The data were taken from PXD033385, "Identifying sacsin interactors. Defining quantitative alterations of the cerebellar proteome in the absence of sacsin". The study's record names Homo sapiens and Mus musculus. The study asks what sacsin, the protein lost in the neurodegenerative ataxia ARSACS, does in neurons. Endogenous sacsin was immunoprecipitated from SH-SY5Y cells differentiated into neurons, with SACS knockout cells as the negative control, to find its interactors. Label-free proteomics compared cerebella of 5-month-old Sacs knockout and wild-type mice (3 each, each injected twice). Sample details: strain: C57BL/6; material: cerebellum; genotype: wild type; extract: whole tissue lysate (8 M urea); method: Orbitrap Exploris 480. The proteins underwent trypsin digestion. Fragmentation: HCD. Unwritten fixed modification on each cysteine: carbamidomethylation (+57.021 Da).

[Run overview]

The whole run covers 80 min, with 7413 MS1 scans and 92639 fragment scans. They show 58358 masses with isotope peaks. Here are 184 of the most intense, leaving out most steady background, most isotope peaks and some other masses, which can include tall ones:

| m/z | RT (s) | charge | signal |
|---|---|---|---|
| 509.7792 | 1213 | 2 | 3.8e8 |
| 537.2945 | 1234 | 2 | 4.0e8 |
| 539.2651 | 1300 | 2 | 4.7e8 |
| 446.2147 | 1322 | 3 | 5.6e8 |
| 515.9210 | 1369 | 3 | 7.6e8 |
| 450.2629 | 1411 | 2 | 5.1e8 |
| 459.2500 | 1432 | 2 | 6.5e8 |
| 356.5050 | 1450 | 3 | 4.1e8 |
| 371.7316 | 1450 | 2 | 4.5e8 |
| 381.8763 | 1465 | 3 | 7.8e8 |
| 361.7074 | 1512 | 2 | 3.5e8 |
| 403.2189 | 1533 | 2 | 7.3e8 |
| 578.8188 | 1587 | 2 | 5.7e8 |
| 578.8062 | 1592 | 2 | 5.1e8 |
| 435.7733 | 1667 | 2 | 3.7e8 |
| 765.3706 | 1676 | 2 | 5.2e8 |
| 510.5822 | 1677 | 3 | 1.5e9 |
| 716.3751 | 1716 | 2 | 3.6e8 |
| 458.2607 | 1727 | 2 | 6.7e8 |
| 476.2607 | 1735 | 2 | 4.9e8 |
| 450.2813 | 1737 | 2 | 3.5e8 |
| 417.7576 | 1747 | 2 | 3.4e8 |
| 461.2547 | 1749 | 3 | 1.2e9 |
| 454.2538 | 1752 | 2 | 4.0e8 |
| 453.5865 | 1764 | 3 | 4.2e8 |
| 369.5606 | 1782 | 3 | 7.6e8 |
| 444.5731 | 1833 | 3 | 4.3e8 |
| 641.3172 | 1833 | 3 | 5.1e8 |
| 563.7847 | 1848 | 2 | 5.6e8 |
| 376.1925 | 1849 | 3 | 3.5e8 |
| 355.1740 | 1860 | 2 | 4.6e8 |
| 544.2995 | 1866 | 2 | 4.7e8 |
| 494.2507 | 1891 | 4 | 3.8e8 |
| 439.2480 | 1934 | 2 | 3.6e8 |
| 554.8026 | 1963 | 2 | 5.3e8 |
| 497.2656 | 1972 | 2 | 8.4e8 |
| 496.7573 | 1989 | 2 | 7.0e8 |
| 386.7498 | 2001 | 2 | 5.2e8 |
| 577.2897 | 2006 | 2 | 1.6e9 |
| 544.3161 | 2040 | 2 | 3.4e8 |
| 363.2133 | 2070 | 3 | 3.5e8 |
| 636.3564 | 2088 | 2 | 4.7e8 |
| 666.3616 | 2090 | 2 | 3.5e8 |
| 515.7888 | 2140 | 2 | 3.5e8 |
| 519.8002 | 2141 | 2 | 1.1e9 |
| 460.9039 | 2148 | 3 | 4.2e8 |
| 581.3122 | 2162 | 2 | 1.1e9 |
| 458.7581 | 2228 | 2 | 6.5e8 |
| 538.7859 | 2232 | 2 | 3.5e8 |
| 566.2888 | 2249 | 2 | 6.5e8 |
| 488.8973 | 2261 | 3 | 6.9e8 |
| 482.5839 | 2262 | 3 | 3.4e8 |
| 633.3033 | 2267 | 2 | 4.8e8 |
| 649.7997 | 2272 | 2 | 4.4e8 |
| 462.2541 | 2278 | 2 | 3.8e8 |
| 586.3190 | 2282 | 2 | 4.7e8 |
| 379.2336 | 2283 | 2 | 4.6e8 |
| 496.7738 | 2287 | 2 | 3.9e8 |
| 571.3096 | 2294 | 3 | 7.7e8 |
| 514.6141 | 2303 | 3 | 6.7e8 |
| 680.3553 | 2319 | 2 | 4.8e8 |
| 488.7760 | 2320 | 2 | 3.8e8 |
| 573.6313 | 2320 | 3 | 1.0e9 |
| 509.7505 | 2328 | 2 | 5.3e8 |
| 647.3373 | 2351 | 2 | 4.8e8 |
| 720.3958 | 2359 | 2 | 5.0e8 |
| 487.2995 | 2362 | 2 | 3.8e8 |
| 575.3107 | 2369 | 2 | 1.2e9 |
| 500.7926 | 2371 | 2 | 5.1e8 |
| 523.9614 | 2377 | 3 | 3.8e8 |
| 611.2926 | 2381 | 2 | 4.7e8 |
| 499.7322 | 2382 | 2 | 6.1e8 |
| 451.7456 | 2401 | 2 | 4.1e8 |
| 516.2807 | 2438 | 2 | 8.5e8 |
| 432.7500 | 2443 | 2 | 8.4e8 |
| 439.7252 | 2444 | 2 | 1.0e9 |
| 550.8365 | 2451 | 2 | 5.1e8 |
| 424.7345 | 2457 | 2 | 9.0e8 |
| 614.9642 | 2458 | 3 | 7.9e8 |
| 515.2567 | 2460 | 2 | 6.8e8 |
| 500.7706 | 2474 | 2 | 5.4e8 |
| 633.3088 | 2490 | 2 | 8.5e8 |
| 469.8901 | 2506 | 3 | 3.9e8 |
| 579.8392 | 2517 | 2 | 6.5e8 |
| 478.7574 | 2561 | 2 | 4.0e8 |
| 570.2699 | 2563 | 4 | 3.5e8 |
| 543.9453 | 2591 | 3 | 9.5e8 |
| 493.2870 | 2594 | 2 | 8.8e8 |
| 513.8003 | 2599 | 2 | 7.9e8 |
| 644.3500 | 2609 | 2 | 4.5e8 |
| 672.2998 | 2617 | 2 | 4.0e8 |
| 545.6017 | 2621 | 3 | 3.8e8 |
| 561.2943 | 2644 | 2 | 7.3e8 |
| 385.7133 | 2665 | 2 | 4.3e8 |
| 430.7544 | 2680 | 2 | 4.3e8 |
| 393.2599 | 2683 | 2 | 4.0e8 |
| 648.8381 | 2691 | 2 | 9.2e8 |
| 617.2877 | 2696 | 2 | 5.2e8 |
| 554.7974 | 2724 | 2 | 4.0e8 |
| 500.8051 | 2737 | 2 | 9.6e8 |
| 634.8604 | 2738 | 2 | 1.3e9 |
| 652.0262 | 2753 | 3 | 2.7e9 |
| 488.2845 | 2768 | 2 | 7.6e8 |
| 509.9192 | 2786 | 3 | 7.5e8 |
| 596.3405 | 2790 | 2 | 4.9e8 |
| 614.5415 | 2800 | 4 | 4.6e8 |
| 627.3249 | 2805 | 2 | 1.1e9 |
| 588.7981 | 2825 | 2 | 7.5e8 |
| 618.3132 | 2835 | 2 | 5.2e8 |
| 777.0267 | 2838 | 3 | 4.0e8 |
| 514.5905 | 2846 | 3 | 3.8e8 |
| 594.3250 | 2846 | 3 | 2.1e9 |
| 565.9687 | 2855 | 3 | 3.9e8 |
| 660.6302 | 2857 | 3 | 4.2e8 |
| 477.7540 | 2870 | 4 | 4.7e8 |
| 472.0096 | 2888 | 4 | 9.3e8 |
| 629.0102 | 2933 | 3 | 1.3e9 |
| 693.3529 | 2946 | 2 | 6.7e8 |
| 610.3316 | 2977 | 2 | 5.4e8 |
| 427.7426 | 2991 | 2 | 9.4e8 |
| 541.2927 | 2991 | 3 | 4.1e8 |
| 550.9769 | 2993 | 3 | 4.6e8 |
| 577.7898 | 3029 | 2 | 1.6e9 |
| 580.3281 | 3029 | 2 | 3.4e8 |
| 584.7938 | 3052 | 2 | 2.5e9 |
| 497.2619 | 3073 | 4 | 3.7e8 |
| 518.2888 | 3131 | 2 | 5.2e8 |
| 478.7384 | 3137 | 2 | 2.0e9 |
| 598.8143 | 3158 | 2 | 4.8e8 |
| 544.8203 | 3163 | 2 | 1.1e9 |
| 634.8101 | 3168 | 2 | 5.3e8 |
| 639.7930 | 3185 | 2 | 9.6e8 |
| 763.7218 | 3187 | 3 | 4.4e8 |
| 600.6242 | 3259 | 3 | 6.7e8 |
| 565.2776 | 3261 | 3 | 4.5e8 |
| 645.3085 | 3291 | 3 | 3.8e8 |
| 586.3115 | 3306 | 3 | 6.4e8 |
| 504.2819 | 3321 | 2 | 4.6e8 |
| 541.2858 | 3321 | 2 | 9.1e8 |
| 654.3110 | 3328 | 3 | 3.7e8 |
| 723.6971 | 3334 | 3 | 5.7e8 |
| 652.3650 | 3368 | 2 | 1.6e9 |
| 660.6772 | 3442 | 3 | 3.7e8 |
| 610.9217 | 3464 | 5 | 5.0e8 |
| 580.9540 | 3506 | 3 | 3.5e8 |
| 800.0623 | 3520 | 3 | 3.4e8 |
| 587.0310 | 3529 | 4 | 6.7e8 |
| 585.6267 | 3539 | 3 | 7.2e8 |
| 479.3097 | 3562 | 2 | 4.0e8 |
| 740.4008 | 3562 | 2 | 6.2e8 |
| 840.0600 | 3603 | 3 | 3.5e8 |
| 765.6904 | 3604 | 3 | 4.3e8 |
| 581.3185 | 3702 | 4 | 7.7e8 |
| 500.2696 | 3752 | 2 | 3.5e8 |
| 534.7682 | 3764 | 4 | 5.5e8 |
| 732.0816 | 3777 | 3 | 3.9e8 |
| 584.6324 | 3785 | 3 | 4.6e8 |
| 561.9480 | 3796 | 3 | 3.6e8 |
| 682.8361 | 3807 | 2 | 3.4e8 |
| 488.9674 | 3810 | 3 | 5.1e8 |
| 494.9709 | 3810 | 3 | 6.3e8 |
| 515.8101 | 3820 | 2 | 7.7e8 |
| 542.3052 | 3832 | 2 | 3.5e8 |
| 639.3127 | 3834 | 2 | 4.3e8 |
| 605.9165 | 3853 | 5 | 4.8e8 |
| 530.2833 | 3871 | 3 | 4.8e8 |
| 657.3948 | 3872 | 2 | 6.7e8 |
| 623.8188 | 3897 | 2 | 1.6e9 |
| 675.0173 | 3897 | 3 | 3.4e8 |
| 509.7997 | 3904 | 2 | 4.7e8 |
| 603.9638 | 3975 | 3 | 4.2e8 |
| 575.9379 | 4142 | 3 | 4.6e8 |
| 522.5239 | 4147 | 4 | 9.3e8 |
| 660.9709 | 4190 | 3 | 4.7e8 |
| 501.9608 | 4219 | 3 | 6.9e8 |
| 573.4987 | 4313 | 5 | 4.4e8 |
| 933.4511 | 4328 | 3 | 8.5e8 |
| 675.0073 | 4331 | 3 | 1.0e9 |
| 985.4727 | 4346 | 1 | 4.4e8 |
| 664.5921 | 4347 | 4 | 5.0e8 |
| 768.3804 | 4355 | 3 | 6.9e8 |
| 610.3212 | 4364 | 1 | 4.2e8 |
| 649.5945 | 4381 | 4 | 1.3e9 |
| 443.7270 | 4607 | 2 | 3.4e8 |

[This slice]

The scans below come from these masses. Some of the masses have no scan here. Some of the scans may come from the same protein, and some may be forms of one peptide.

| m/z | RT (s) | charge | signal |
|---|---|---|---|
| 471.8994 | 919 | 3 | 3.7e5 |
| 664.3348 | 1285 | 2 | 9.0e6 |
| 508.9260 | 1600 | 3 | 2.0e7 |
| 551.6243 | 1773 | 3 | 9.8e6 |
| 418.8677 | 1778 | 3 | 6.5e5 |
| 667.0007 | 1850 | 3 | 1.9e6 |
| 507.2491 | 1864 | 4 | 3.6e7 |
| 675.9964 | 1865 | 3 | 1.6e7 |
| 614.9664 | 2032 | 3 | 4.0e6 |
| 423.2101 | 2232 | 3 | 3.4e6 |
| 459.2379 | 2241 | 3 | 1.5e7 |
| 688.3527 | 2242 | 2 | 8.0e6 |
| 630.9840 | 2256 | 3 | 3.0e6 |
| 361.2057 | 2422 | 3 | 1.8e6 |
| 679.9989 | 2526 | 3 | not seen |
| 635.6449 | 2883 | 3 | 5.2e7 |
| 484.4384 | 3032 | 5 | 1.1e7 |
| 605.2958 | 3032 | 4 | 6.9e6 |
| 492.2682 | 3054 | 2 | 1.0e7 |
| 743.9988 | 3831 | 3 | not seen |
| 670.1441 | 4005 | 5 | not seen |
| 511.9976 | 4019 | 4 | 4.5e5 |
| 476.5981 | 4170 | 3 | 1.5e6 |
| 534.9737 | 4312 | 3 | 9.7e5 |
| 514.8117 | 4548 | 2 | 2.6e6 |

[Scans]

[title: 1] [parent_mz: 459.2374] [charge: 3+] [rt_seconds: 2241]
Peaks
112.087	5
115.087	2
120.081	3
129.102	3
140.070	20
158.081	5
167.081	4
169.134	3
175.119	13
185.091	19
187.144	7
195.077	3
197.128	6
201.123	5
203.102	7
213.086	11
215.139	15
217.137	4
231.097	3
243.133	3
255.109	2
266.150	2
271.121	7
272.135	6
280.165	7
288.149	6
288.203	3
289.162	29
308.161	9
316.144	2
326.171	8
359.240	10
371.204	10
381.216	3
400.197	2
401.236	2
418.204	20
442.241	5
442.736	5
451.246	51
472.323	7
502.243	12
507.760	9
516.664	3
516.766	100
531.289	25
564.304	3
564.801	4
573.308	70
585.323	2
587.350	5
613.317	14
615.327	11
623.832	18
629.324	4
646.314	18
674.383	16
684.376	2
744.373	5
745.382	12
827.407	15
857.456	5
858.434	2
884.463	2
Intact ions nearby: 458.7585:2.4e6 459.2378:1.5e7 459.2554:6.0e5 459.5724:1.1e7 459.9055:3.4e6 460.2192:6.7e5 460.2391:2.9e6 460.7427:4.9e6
Assigned peaks: 175.12 is y1; 289.16 is y2; 418.20 is y3; 531.29 is y4; 266.15 is y4(2+); 646.31 is y5; 745.38 is y6; 451.25 is y7(2+); 516.77 is y8(2+); 573.31 is y9(2+); 623.83 is y10(2+); 231.10 is b2; 272.14 is y2-NH3; 400.20 is y3-H2O; 884.46 is y7-NH3; 442.24 is y7-H2O(2+); 442.74 is y7-NH3(2+); 507.76 is y8-H2O(2+); 564.30 is y9-H2O(2+); 564.80 is y9-NH3(2+); 213.09 is b2-H2O; 326.17 is b3-H2O; 613.32 is b5-H2O; 827.41 is b7-H2O; 203.10 is a2; 187.14 is TL-CO internal; 197.13 is TL-H2O internal; 215.14 is TL internal; 288.15 is MR internal; 371.20 is RVD internal; 401.24 is LMR internal; 502.24 is MRVD internal; 112.09 is immonium R-NH3
Possible sequences:
#1 ETLMRVDLENR, 99%
Further peaks fit a co-eluting peptide: ELSDIALR, 2+, precursor 458.76. Ions: 243.13 is b2; 288.20 is y2; 359.24 is y3; 472.32 is y4; 587.35 is y5; 674.38 is y6

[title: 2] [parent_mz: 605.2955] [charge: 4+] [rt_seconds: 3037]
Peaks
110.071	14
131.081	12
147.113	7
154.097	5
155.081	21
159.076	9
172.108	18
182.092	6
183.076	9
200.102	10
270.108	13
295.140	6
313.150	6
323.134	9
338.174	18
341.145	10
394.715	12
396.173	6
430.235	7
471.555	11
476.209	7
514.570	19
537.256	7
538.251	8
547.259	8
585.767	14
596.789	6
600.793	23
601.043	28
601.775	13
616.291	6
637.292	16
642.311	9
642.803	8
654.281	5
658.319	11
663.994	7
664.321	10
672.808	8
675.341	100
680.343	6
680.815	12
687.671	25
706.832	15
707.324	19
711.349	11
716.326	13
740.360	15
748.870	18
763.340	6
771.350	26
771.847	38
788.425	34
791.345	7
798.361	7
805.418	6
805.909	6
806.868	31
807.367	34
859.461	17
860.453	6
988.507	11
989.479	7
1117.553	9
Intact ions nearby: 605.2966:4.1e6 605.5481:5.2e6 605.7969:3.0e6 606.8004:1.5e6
Assigned peaks: 147.11 is y1; 675.34 is y6; 338.17 is y6(2+); 788.43 is y7; 394.72 is y7(2+); 859.46 is y8; 430.24 is y8(2+); 988.51 is y9; 1117.55 is y10; 680.34 is y12(2+); 748.87 is y13(2+); 805.42 is y14(2+); 663.99 is y17(3+); 687.67 is y18(3+); 711.35 is y19(3+); 740.36 is y20(3+); 200.10 is b2; 658.32 is y6-NH3; 182.09 is b2-H2O; 183.08 is b2-NH3; 270.11 is b3-NH3; 341.15 is b4-NH3; 654.28 is b7-H2O; 791.35 is b8-H2O; 396.17 is b8-H2O(2+); 585.77 is b11-H2O(2+); 642.31 is b12-H2O(2+); 642.80 is b12-NH3(2+); 706.83 is b13-H2O(2+); 707.32 is b13-NH3(2+); 771.35 is b14-H2O(2+); 771.85 is b14-NH3(2+); 806.87 is b15-H2O(2+); 807.37 is b15-NH3(2+); 172.11 is a2; 600.79 is precursor-H2O(4+); 601.04 is precursor-NH3(4+); 131.08 is AS-CO internal; 159.08 is AS internal; 110.07 is immonium H
Possible sequences:
#1 QASAAENHIHELEEALAGERDK, 99%

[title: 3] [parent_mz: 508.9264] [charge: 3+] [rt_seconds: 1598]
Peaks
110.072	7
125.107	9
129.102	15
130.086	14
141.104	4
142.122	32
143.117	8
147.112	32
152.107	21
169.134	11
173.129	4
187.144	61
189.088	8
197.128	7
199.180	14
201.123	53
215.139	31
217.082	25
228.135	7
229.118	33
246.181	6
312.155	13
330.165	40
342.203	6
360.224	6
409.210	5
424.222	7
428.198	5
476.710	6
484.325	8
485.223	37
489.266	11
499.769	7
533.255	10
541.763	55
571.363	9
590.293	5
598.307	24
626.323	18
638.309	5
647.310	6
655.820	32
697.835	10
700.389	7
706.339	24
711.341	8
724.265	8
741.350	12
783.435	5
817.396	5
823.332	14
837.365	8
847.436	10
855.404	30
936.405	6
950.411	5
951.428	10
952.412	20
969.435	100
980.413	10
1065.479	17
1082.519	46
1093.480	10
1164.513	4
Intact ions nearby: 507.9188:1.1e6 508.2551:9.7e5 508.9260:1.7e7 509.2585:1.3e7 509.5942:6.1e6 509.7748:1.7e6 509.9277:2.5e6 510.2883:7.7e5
Assigned peaks: 147.11 is y1; 246.18 is y2; 360.22 is y3; 489.27 is y4; 626.32 is y5; 741.35 is y6; 428.20 is y7(2+); 969.44 is y8; 485.22 is y8(2+); 1082.52 is y9; 541.76 is y9(2+); 598.31 is y10(2+); 655.82 is y11(2+); 706.34 is y12(2+); 215.14 is b2; 330.17 is b3; 129.10 is y1-H2O; 130.09 is y1-NH3; 951.43 is y8-H2O; 952.41 is y8-NH3; 476.71 is y8-NH3(2+); 533.26 is y9-NH3(2+); 647.31 is y11-NH3(2+); 697.84 is y12-NH3(2+); 197.13 is b2-H2O; 312.16 is b3-H2O; 187.14 is a2; 189.09 is TD-CO internal; 201.12 is DI-CO internal; 217.08 is TD internal; 228.14 is IN internal; 229.12 is DI internal; 342.20 is DII internal; 110.07 is immonium H
Possible sequences:
#1 LTDIINNDHENVK, 99%

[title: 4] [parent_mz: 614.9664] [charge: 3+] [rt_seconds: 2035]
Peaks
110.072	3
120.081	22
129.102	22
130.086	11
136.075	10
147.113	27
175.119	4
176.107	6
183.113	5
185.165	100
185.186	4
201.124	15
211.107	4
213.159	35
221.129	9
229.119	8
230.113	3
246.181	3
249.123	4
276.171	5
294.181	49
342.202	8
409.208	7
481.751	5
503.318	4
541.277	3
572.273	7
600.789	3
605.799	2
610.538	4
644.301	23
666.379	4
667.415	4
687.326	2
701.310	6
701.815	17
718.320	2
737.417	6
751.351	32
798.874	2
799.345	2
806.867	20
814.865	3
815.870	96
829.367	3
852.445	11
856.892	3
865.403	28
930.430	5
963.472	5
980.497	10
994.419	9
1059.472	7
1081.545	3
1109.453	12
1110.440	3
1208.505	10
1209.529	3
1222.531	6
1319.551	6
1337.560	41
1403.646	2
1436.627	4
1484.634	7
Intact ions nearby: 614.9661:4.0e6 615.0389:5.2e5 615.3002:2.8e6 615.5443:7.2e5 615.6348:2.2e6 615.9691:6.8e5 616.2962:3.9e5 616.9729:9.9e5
Assigned peaks: 147.11 is y1; 294.18 is y2; 409.21 is y3; 572.27 is y4; 701.31 is y5; 829.37 is y6; 600.79 is y9(2+); 644.30 is y10(2+); 701.82 is y11(2+); 751.35 is y12(2+); 815.87 is y13(2+); 865.40 is y14(2+); 213.16 is b2; 342.20 is b3; 129.10 is y1-H2O; 130.09 is y1-NH3; 276.17 is y2-H2O; 806.87 is y13-H2O(2+); 856.89 is y14-NH3(2+); 185.17 is a2; 201.12 is VE-CO internal; 211.11 is VE-H2O internal; 229.12 is VE internal; 120.08 is immonium F; 136.08 is immonium Y
Possible sequences:
#1 LVEVDSSRQQEYDFK, 99%

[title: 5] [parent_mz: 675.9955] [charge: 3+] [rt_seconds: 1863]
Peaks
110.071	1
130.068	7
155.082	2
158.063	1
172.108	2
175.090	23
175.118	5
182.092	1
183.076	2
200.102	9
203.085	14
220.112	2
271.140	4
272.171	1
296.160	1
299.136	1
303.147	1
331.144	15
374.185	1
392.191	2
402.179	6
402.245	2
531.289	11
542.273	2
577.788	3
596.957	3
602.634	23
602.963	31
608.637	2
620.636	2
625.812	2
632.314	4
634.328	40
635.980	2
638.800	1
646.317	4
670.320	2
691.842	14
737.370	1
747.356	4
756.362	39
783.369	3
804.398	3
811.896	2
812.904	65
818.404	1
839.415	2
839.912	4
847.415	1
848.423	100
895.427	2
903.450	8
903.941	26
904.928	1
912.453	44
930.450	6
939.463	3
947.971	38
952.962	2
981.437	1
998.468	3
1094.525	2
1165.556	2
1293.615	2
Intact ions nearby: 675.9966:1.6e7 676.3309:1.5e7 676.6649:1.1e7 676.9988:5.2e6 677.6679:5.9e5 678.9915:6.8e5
Assigned peaks: 175.12 is y1; 402.25 is y3; 531.29 is y4; 646.32 is y5; 783.37 is y6; 392.19 is y6(2+); 998.47 is y8; 577.79 is y9(2+); 634.33 is y10(2+); 691.84 is y11(2+); 756.36 is y12(2+); 812.90 is y13(2+); 848.42 is y14(2+); 912.45 is y15(2+); 608.64 is y15(3+); 947.97 is y16(2+); 632.31 is y16(3+); 203.09 is b2; 331.14 is b3; 402.18 is b4; 981.44 is y8-NH3; 625.81 is y10-NH3(2+); 747.36 is y12-H2O(2+); 804.40 is y13-NH3(2+); 839.42 is y14-H2O(2+); 839.91 is y14-NH3(2+); 903.45 is y15-H2O(2+); 903.94 is y15-NH3(2+); 939.46 is y16-NH3(2+); 175.09 is a2; 303.15 is a3; 374.19 is a4; 670.32 is precursor-NH3(3+); 172.11 is AQ-CO internal; 200.10 is AQ internal; 271.14 is AQA internal; 110.07 is immonium H
Possible sequences:
#1 MAQALEDLRSQHDEQVR, 99%

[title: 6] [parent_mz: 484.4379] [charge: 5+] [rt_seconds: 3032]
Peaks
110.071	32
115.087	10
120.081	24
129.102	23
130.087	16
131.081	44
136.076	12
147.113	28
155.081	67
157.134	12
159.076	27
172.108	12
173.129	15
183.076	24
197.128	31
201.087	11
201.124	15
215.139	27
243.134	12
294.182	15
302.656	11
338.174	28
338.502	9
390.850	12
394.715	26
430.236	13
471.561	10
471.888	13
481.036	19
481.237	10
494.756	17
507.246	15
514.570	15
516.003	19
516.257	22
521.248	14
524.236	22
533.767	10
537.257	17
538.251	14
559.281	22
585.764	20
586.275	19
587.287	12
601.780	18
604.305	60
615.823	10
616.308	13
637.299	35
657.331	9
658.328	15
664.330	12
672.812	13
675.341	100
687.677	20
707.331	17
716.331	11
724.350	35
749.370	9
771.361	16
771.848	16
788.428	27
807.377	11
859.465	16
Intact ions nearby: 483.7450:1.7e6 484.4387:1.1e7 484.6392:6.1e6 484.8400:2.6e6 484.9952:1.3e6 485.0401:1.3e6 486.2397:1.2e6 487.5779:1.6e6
The same neutral mass as scan 2, in a different charge state and at about the same time. Recurring here: scan 2's y1, y6, y6(2+), y7, y7(2+), y8, y8(2+) and y18(3+).
Assigned peaks: 147.11 is y1; 604.31 is y5; 302.66 is y5(2+); 675.34 is y6; 338.17 is y6(2+); 788.43 is y7; 394.72 is y7(2+); 859.47 is y8; 430.24 is y8(2+); 494.76 is y9(2+); 559.28 is y10(2+); 615.82 is y11(2+); 687.68 is y18(3+); 129.10 is y1-H2O; 130.09 is y1-NH3; 587.29 is y5-NH3; 657.33 is y6-H2O; 183.08 is b2-NH3; 521.25 is b10-H2O(2+); 585.76 is b11-H2O(2+); 707.33 is b13-NH3(2+); 771.36 is b14-H2O(2+); 771.85 is b14-NH3(2+); 172.11 is a2; 481.04 is precursor-NH3(5+); 131.08 is AS-CO internal; 159.08 is AS internal; 201.09 is AE internal; 215.14 is EL-CO internal; 243.13 is EL internal; 110.07 is immonium H; 481.24 is precursor-NH3(5+) iso1
Possible sequences:
#1 QASAAENHIHELEEALAGERDK, 90%

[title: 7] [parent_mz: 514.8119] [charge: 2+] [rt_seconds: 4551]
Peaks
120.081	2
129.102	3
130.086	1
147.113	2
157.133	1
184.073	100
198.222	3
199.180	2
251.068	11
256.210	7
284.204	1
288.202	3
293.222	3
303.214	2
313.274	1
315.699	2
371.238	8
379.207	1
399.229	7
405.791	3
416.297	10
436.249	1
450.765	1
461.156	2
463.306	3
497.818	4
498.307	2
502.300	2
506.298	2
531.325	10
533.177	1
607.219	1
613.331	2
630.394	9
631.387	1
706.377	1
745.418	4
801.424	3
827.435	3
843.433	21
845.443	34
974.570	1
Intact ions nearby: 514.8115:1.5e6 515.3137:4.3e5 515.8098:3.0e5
Assigned peaks: nothing assigned
Possible sequences: none found

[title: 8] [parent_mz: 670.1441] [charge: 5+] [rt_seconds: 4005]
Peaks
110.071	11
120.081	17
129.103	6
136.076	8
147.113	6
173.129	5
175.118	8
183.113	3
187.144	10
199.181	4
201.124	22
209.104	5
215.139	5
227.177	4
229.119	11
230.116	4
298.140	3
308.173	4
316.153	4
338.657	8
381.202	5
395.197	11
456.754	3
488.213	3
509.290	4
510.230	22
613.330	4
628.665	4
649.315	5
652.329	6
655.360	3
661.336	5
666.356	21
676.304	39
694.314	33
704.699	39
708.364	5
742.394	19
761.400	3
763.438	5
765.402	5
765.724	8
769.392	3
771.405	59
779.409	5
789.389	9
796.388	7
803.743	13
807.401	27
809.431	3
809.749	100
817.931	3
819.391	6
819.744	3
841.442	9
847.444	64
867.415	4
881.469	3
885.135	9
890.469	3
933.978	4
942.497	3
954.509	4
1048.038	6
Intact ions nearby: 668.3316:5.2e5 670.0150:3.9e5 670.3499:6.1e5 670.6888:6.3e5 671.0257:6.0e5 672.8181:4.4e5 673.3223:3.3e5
Assigned peaks: 175.12 is y1; 763.44 is y12(2+); 509.29 is y12(3+); 942.50 is y15(2+); 628.67 is y15(3+); 666.36 is y16(3+); 704.70 is y17(3+); 742.39 is y18(3+); 771.41 is y19(3+); 809.75 is y20(3+); 847.44 is y21(3+); 885.14 is y22(3+); 209.10 is b2; 308.17 is b3; 395.20 is b4; 510.23 is b5; 694.31 is b7; 807.40 is b8; 789.39 is b15(2+); 655.36 is y5-NH3; 769.39 is y6-NH3; 933.98 is y15-NH3(2+); 1048.04 is y17-NH3(2+); 676.30 is b7-H2O; 338.66 is b7-H2O(2+); 779.41 is a8; 173.13 is SI-CO internal; 183.11 is SI-H2O internal; 199.18 is IL-CO internal; 201.12 is SI internal; 227.18 is IL internal; 229.12 is LD internal; 298.14 is LDS-H2O internal; 316.15 is LDS internal; 110.07 is immonium H
Possible sequences:
#1 HAVSDPSILDSLDLNEDEREVLINNINRR, 99%

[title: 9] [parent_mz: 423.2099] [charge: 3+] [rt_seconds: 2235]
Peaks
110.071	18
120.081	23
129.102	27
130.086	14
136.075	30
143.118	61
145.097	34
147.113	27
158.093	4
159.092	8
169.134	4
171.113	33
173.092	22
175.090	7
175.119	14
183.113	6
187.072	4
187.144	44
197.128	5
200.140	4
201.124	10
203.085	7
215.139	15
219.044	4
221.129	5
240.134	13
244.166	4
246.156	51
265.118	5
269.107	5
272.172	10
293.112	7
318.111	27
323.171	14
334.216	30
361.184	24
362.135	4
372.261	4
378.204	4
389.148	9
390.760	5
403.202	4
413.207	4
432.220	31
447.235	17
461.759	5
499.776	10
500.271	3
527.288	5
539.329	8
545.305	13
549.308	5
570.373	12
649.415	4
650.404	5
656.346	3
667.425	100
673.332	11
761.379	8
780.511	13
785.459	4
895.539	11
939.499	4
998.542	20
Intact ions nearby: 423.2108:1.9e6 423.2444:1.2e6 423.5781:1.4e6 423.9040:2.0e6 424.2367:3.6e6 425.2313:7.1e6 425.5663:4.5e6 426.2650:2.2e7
Assigned peaks: 175.12 is y1; 246.16 is y2; 361.18 is y3; 432.22 is y4; 545.31 is y5; 761.38 is y7; 215.14 is b2; 378.20 is b3; 158.09 is y1-NH3; 197.13 is b2-H2O; 187.14 is a2; 136.08 is immonium Y
Possible sequences:
#1 TLYESELADAR, 99%

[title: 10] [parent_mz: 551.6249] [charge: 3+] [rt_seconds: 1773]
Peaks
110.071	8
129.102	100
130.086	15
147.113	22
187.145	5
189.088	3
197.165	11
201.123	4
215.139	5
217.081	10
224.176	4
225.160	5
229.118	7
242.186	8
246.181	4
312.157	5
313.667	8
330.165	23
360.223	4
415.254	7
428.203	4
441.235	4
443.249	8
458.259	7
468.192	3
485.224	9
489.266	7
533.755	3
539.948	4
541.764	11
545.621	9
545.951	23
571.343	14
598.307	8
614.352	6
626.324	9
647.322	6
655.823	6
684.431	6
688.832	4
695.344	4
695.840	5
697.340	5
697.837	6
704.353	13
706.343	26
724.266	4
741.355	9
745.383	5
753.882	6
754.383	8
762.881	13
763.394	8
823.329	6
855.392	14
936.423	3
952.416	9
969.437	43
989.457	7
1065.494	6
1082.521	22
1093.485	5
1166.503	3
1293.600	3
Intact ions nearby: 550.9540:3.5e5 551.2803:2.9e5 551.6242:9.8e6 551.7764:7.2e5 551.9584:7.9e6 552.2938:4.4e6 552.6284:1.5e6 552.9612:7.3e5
Against scan 3, the neutral mass is about 128.10 Da heavier. The peaks in common include scan 3's y7(2+), y8, y8(2+), y9, y9(2+), y10(2+), y11(2+) and y12(2+). Shifted by that mass: that scan's b3 to 458.26 (b4 here).
Assigned peaks: 147.11 is y1; 246.18 is y2; 360.22 is y3; 489.27 is y4; 626.32 is y5; 313.67 is y5(2+); 741.36 is y6; 855.39 is y7; 428.20 is y7(2+); 969.44 is y8; 485.22 is y8(2+); 1082.52 is y9; 541.76 is y9(2+); 598.31 is y10(2+); 655.82 is y11(2+); 706.34 is y12(2+); 762.88 is y13(2+); 242.19 is b2; 458.26 is b4; 571.34 is b5; 684.43 is b6; 647.32 is b11(2+); 704.35 is b12(2+); 753.88 is b13(2+); 129.10 is y1-H2O; 130.09 is y1-NH3; 952.42 is y8-NH3; 1065.49 is y9-NH3; 1293.60 is y11-NH3; 697.34 is y12-H2O(2+); 697.84 is y12-NH3(2+); 754.38 is y13-NH3(2+); 224.18 is b2-H2O; 225.16 is b2-NH3; 441.24 is b4-NH3; 695.34 is b12-H2O(2+); 695.84 is b12-NH3(2+); 545.62 is precursor-H2O(3+); 545.95 is precursor-NH3(3+); 187.15 is LT-CO internal; 189.09 is TD-CO internal; 201.12 is DI-CO internal; 215.14 is LT internal; 217.08 is TD internal; 229.12 is DI internal; 312.16 is LTD-H2O internal; 330.17 is LTD internal; 443.25 is LTDI internal; 110.07 is immonium H
Possible sequences:
#1 KLTDIINNDHENVK, 99%

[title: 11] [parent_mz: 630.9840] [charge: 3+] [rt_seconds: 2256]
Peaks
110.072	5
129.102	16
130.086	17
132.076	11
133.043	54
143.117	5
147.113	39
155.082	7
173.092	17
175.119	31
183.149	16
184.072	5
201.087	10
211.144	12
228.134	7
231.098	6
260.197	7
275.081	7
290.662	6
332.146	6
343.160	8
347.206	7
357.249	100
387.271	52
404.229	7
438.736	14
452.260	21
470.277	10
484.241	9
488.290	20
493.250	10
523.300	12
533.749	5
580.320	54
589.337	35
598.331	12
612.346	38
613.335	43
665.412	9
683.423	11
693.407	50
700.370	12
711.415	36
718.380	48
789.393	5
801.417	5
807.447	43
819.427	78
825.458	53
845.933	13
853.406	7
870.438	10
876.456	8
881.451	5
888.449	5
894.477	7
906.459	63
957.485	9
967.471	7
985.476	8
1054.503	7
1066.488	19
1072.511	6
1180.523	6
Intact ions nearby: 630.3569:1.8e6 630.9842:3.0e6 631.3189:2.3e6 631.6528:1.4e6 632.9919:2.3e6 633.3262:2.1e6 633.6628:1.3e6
Assigned peaks: 147.11 is y1; 260.20 is y2; 357.25 is y3; 488.29 is y4; 589.34 is y5; 718.38 is y6; 819.43 is y7; 906.46 is y8; 1066.49 is y9; 533.75 is y9(2+); 1180.52 is y10; 789.39 is y14(2+); 845.93 is y15(2+); 881.45 is y16(2+); 201.09 is b2; 598.33 is b6; 711.42 is b7; 825.46 is b8; 493.25 is b9(2+); 1072.51 is b10; 129.10 is y1-H2O; 130.09 is y1-NH3; 470.28 is y4-H2O; 700.37 is y6-H2O; 801.42 is y7-H2O; 888.45 is y8-H2O; 452.26 is b4-H2O; 523.30 is b5-H2O; 580.32 is b6-H2O; 290.66 is b6-H2O(2+); 693.41 is b7-H2O; 347.21 is b7-H2O(2+); 807.45 is b8-H2O; 404.23 is b8-H2O(2+); 967.47 is b9-H2O; 484.24 is b9-H2O(2+); 1054.50 is b10-H2O; 173.09 is a2; 683.42 is a7; 183.15 is PI-CO internal; 211.14 is PI internal; 228.13 is LN internal; 231.10 is TE internal; 275.08 is NC internal; 332.15 is TET internal; 133.04 is immonium C(cam)
Possible sequences:
#1 EALRAGLNCSTETMPIK, 99%

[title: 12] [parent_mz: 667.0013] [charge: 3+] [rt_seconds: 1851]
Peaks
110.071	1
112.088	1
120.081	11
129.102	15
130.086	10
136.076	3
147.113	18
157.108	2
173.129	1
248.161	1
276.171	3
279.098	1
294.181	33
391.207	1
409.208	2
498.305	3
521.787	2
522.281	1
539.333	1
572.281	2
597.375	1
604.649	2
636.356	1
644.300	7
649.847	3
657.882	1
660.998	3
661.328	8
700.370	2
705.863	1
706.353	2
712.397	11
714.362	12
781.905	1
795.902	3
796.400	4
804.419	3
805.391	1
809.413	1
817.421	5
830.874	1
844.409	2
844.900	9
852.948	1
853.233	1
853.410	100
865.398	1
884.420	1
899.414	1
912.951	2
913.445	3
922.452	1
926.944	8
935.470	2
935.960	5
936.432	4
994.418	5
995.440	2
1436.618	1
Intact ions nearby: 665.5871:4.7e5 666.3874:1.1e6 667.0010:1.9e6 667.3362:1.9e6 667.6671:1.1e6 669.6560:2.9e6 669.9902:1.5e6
Compared with scan 4, this peptide measures about 156.10 Da heavier. Shared peaks include that scan's y1, y2, y3, y4, y10(2+) and y14(2+). Moved by the same mass: that scan's b3 to 498.31 (b4 here).
Assigned peaks: 147.11 is y1; 294.18 is y2; 409.21 is y3; 572.28 is y4; 644.30 is y10(2+); 865.40 is y14(2+); 498.31 is b4; 597.38 is b5; 712.40 is b6; 521.79 is b9(2+); 649.85 is b11(2+); 714.36 is b12(2+); 795.90 is b13(2+); 853.41 is b14(2+); 926.94 is b15(2+); 129.10 is y1-H2O; 130.09 is y1-NH3; 276.17 is y2-H2O; 912.95 is y15-H2O(2+); 913.45 is y15-NH3(2+); 391.21 is b7-H2O(2+); 705.86 is b12-NH3(2+); 844.41 is b14-H2O(2+); 844.90 is b14-NH3(2+); 661.00 is precursor-H2O(3+); 661.33 is precursor-NH3(3+); 279.10 is YD internal; 112.09 is immonium R-NH3; 120.08 is immonium F; 136.08 is immonium Y; 796.40 is b13(2+) iso1
Possible sequences:
#1 RLVEVDSSRQQEYDFK, 99%

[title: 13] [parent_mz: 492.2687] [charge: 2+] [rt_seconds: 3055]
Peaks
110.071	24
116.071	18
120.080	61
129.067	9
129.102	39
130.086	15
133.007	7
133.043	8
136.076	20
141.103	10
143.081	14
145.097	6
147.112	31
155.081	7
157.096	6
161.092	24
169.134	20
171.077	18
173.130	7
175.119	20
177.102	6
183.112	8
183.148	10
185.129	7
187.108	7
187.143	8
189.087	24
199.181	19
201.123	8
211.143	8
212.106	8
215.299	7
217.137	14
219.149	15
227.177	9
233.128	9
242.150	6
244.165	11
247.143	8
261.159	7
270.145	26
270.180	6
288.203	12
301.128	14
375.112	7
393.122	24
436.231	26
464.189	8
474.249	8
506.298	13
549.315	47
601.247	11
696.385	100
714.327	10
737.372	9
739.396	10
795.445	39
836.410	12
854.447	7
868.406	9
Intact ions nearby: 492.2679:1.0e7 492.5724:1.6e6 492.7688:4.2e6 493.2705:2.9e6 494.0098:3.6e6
Assigned peaks: 175.12 is y1; 436.23 is y3; 549.32 is y4; 696.39 is y5; 795.45 is y6; 189.09 is b2; 171.08 is b2-H2O; 270.15 is b3-H2O; 161.09 is a2; 173.13 is TV-CO internal; 183.11 is TV-H2O internal; 201.12 is TV internal; 219.15 is VF-CO internal; 247.14 is VF internal; 261.16 is FL internal; 120.08 is immonium F
Possible sequences:
#1 STVFLFNR, 99%

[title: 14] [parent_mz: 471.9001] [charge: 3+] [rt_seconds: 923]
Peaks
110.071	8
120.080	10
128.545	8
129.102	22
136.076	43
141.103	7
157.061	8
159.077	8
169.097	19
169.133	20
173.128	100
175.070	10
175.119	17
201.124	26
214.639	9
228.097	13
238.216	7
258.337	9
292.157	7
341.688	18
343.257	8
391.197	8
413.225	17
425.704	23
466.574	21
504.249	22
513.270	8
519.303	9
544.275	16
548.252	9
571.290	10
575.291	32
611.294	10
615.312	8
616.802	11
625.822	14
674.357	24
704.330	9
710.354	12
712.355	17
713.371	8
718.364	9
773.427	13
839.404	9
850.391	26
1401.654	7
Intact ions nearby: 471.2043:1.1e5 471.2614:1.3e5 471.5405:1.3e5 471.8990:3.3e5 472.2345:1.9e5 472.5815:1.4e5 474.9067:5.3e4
Assigned peaks: 175.12 is y1; 504.25 is y5; 575.29 is y6; 704.33 is y7; 544.28 is y10(2+); 625.82 is y11(2+); 611.29 is b4; 710.35 is b5; 839.40 is b6; 616.80 is y11-H2O(2+); 136.08 is immonium Y
Possible sequences:
#1 YYRQVEAGNTGR, 99%

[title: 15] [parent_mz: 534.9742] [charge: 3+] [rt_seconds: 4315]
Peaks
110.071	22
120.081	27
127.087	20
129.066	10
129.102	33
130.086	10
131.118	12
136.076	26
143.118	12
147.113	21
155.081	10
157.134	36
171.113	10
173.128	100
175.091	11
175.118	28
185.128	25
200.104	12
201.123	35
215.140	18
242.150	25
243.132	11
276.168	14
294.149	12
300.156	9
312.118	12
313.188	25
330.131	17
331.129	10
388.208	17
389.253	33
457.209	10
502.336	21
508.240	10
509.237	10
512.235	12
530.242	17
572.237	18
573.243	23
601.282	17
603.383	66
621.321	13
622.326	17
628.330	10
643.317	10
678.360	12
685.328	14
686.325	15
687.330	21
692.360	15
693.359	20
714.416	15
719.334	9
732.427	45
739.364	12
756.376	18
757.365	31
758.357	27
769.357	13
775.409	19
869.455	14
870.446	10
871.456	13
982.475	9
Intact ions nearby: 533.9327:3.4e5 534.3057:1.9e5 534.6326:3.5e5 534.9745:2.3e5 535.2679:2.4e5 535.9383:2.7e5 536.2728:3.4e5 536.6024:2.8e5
Assigned peaks: 175.12 is y1; 276.17 is y2; 389.25 is y3; 502.34 is y4; 603.38 is y5; 732.43 is y6; 242.15 is b2; 313.19 is b3; 714.42 is y6-H2O; 739.36 is b7-NH3
Possible sequences:
#1 IQALESNLETLLTR as its M+2 isotope, 85%
#2 IQALESN[+0.9840]LETLLTR as its M+1 isotope, 5%

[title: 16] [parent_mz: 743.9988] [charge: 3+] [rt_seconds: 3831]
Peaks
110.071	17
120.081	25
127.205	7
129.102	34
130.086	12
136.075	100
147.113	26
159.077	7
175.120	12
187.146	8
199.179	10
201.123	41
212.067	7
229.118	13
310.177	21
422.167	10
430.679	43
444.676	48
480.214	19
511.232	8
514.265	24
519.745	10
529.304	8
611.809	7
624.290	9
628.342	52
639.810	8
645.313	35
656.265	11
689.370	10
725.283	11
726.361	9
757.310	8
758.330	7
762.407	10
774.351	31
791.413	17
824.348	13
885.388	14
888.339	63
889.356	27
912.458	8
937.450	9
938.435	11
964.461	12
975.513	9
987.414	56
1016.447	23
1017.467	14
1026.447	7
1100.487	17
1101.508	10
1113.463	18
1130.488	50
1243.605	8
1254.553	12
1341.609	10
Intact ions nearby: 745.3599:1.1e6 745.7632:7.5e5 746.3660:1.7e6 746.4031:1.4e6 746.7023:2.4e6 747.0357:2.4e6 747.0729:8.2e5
Assigned peaks: nothing assigned
Possible sequences: no peptide assigned

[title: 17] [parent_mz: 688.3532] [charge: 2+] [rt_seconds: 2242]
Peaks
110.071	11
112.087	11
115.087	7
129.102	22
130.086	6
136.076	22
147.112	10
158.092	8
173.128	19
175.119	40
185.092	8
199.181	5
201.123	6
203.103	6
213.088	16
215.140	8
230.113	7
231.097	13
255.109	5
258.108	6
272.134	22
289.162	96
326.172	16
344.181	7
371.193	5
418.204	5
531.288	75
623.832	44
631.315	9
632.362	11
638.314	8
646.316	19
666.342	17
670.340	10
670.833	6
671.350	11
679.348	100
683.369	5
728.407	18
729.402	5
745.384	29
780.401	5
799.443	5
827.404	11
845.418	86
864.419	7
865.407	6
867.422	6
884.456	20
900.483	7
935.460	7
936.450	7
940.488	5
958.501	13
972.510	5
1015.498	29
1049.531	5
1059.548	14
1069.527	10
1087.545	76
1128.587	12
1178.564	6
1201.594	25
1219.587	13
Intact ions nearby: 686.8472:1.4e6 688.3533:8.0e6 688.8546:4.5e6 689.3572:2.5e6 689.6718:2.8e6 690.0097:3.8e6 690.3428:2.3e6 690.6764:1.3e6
Same neutral mass as scan 1, at another charge and at about the same time. Shared peaks include that scan's b2, y1, y2, y3, y4, y5, y6 and y10(2+).
Assigned peaks: 175.12 is y1; 289.16 is y2; 418.20 is y3; 531.29 is y4; 646.32 is y5; 745.38 is y6; 623.83 is y10(2+); 231.10 is b2; 344.18 is b3; 845.42 is b7; 958.50 is b8; 1087.55 is b9; 1201.59 is b10; 158.09 is y1-NH3; 272.13 is y2-NH3; 884.46 is y7-NH3; 1015.50 is y8-NH3; 1128.59 is y9-NH3; 213.09 is b2-H2O; 326.17 is b3-H2O; 827.40 is b7-H2O; 940.49 is b8-H2O; 1069.53 is b9-H2O; 203.10 is a2; 1059.55 is a9; 679.35 is precursor-H2O(2+); 215.14 is TL internal; 112.09 is immonium R-NH3
Possible sequences:
#1 ETLMRVDLENR, 99%

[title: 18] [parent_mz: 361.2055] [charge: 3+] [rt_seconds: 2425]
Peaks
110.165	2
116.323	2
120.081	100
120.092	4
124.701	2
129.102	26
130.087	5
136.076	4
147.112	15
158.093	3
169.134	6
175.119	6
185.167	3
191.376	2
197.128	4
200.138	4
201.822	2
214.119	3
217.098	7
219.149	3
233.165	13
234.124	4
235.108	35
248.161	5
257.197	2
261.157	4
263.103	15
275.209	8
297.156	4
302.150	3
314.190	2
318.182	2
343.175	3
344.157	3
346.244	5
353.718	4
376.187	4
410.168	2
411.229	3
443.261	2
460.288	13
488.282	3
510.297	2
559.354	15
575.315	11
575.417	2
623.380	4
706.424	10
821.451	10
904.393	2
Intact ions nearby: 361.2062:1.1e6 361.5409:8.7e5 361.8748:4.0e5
Assigned peaks: 147.11 is y1; 275.21 is y2; 346.24 is y3; 460.29 is y4; 559.35 is y5; 706.42 is y6; 353.72 is y6(2+); 821.45 is y7; 411.23 is y7(2+); 261.16 is b2; 376.19 is b3; 129.10 is y1-H2O; 130.09 is y1-NH3; 257.20 is y2-H2O; 443.26 is y4-NH3; 233.17 is a2; 200.14 is AK internal; 214.12 is VN internal; 235.11 is FD-CO internal; 263.10 is FD internal; 410.17 is FDF internal; 120.08 is immonium F
Possible sequences:
#1 LFDFVNAKK, 99%

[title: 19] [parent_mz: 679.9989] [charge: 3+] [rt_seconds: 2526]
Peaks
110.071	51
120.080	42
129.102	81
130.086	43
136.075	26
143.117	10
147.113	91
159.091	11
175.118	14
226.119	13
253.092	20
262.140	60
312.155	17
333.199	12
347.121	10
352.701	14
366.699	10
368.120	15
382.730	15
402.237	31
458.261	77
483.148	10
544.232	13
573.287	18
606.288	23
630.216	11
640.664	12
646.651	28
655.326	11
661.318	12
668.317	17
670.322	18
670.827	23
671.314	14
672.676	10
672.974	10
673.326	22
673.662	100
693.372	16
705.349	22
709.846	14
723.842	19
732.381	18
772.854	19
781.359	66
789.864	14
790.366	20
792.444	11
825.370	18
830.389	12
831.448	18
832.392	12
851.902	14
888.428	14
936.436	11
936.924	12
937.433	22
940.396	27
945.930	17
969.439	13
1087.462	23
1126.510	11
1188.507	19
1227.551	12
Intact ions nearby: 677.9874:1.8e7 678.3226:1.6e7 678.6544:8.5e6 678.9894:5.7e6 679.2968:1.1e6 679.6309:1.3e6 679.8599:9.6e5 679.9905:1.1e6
Assigned peaks: nothing assigned
Possible sequences: no confident match

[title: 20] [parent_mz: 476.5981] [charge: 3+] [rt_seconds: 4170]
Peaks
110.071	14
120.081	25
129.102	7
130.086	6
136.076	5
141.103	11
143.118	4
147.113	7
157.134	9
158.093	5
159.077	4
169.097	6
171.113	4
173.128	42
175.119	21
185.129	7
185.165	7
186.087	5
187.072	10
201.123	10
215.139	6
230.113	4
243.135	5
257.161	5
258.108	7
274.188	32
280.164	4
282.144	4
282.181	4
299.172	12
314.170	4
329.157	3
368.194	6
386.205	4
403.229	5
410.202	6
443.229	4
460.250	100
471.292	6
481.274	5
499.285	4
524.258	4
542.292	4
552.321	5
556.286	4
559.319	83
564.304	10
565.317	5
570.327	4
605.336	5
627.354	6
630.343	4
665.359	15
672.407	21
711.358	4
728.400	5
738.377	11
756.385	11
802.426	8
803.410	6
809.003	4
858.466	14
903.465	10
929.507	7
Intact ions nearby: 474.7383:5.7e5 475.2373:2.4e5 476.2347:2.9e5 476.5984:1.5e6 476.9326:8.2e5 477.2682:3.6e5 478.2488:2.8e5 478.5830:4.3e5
Assigned peaks: 175.12 is y1; 274.19 is y2; 403.23 is y3; 460.25 is y4; 559.32 is y5; 280.16 is y5(2+); 672.41 is y6; 858.47 is y8; 929.51 is y9; 201.12 is b2; 386.21 is b4; 499.29 is b5; 570.33 is b6; 627.35 is b7; 756.39 is b8; 158.09 is y1-NH3; 257.16 is y2-NH3; 443.23 is y4-NH3; 542.29 is y5-NH3; 605.34 is y12-H2O(2+); 368.19 is b4-H2O; 481.27 is b5-H2O; 552.32 is b6-H2O; 738.38 is b8-H2O; 173.13 is a2; 471.29 is a5; 143.12 is GL-CO internal; 157.13 is LA-CO internal; 159.08 is GE-CO internal; 171.11 is GL internal; 185.13 is LA internal; 186.09 is QG internal; 187.07 is GE internal; 215.14 is EI-CO internal; 243.14 is EI internal; 258.11 is AGE internal; 299.17 is LQG internal
Possible sequences:
#1 SLQGLAGEIVGEVR, 99%

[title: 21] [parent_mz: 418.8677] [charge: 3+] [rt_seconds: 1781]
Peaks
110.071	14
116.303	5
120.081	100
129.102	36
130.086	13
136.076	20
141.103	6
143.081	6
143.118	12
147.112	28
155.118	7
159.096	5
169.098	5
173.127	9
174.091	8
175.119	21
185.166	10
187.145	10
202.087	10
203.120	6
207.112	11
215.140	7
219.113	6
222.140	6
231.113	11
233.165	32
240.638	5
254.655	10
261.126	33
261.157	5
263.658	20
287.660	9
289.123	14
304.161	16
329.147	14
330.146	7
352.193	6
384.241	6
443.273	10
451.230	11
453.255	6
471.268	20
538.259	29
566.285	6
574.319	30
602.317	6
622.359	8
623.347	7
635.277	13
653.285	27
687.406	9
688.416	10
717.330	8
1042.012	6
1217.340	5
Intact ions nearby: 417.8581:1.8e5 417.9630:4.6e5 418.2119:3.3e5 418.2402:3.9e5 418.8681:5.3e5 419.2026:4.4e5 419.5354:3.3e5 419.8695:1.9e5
Assigned peaks: 175.12 is y1; 304.16 is y2; 451.23 is y3; 538.26 is y4; 653.29 is y5; 384.24 is b4; 471.27 is b5; 602.32 is b6; 717.33 is b7; 261.13 is y4-NH3(2+); 635.28 is y5-H2O; 453.26 is b5-H2O; 443.27 is a5; 120.08 is immonium F
Possible sequences:
#1 GRLGSMDSFER, 99%

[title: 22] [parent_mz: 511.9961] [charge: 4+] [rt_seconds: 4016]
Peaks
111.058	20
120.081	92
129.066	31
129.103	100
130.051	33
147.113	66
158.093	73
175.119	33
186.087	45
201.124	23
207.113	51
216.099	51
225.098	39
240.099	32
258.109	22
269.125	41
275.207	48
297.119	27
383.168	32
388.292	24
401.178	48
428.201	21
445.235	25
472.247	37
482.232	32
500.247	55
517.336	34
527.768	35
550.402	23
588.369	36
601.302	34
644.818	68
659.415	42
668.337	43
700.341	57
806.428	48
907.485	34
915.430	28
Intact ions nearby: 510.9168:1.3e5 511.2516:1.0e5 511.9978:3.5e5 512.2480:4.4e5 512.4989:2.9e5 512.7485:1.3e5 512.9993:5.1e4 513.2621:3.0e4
Assigned peaks: 147.11 is y1; 275.21 is y2; 388.29 is y3; 517.34 is y4; 588.37 is y5; 659.42 is y6; 907.49 is y8; 527.77 is y9(2+); 601.30 is y10(2+); 644.82 is y11(2+); 186.09 is b2; 401.18 is b4; 500.25 is b5; 129.10 is y1-H2O; 269.13 is b3-H2O; 383.17 is b4-H2O; 482.23 is b5-H2O; 158.09 is a2; 216.10 is TN internal; 240.10 is EQ-H2O internal; 258.11 is EQ internal; 120.08 is immonium F
Possible sequences:
#1 NATNVEQSFM[+15.9949]TM[+15.9949]AAEIKK, 99%

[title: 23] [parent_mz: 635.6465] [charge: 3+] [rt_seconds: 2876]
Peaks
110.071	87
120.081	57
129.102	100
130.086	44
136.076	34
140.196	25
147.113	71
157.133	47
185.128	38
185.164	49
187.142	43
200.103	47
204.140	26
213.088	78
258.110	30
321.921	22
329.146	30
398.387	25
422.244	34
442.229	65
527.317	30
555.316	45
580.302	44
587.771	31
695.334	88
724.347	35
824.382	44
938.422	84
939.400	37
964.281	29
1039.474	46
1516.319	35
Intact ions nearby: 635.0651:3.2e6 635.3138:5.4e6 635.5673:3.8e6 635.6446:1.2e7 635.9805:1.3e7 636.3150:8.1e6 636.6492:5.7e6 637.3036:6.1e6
Assigned peaks: 147.11 is y1; 422.24 is y3; 580.30 is y5; 695.33 is y6; 824.38 is y7; 938.42 is y8; 1039.47 is y9; 185.13 is b2; 442.23 is b4; 555.32 is b5; 129.10 is y1-H2O; 130.09 is y1-NH3; 157.13 is a2; 527.32 is a5; 200.10 is AQ internal; 213.09 is PD internal; 258.11 is QE internal; 329.15 is AQE internal; 120.08 is immonium F
Possible sequences:
#1 LAQELPDVTNEDSAFQK, 99%

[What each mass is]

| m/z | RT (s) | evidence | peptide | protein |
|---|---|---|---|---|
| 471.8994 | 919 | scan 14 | YYRQVEAGNTGR | Eps15 |
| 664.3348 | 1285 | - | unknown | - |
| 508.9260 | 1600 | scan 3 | LTDIINNDHENVK | Gpd1l |
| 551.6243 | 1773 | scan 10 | KLTDIINNDHENVK | Gpd1l |
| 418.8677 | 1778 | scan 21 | GRLGSMDSFER | Tbc1d4 |
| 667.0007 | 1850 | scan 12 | RLVEVDSSRQQEYDFK | Lmnb2 |
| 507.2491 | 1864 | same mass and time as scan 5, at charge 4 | MAQALEDLRSQHDEQVR | Lmnb2 |
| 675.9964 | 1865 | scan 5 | MAQALEDLRSQHDEQVR | Lmnb2 |
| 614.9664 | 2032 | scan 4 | LVEVDSSRQQEYDFK | Lmnb2 |
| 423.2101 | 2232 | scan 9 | TLYESELADAR | Lmnb2 |
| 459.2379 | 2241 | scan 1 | ETLMRVDLENR | Lmnb2 |
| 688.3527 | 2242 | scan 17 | ETLMRVDLENR | Lmnb2 |
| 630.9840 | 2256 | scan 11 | EALRAGLNCSTETMPIK | Eif2s1 |
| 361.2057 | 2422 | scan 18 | LFDFVNAKK | Ssrp1 |
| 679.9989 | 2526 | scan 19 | unknown | - |
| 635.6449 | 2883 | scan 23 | LAQELPDVTNEDSAFQK | Rmdn3 |
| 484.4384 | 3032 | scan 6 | QASAAENHIHELEEALAGERDK | Lmnb2 |
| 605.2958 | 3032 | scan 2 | QASAAENHIHELEEALAGERDK | Lmnb2 |
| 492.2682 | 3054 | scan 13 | STVFLFNR | Ryr2 |
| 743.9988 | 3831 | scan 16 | unknown | - |
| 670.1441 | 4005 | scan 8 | HAVSDPSILDSLDLNEDEREVLINNINRR | Eif2s1 |
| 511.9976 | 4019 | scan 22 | NATNVEQSFM[+15.9949]TM[+15.9949]AAEIKK | Rab1a |
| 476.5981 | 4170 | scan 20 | SLQGLAGEIVGEVR | Rmdn3 |
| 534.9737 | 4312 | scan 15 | IQALESNLETLLTR as its M+2 isotope | Tbc1d4 |
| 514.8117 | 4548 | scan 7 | unknown | - |

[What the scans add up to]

- Scans 1, 2, 4, 5, 6, 9, 12 and 17: 6 peptides of Lamin-B2 (Lmnb2, P21619). These scans cover residues 72-82, 179-189, 218-250 and 305-326 of its 596 residues.
- Scans 3 and 10: 2 peptides of Glycerol-3-phosphate dehydrogenase 1-like protein (Gpd1l, Q3ULJ0). These scans cover residues 51-64 of its 351 residues.
- Scans 8 and 11: 2 peptides of Eukaryotic translation initiation factor 2 subunit 1 (Eif2s1, Q6ZWX6). These scans cover residues 155-183 and 210-226 of its 315 residues.
- Scans 15 and 21: 2 peptides of TBC1 domain family member 4 (Tbc1d4, Q8BYJ6). These scans cover residues 591-601 and 1236-1249 of its 1307 residues.
- Scans 20 and 23: 2 peptides of Regulator of microtubule dynamics protein 3 (Rmdn3, Q3UJU9). These scans cover residues 114-127 and 444-460 of its 470 residues.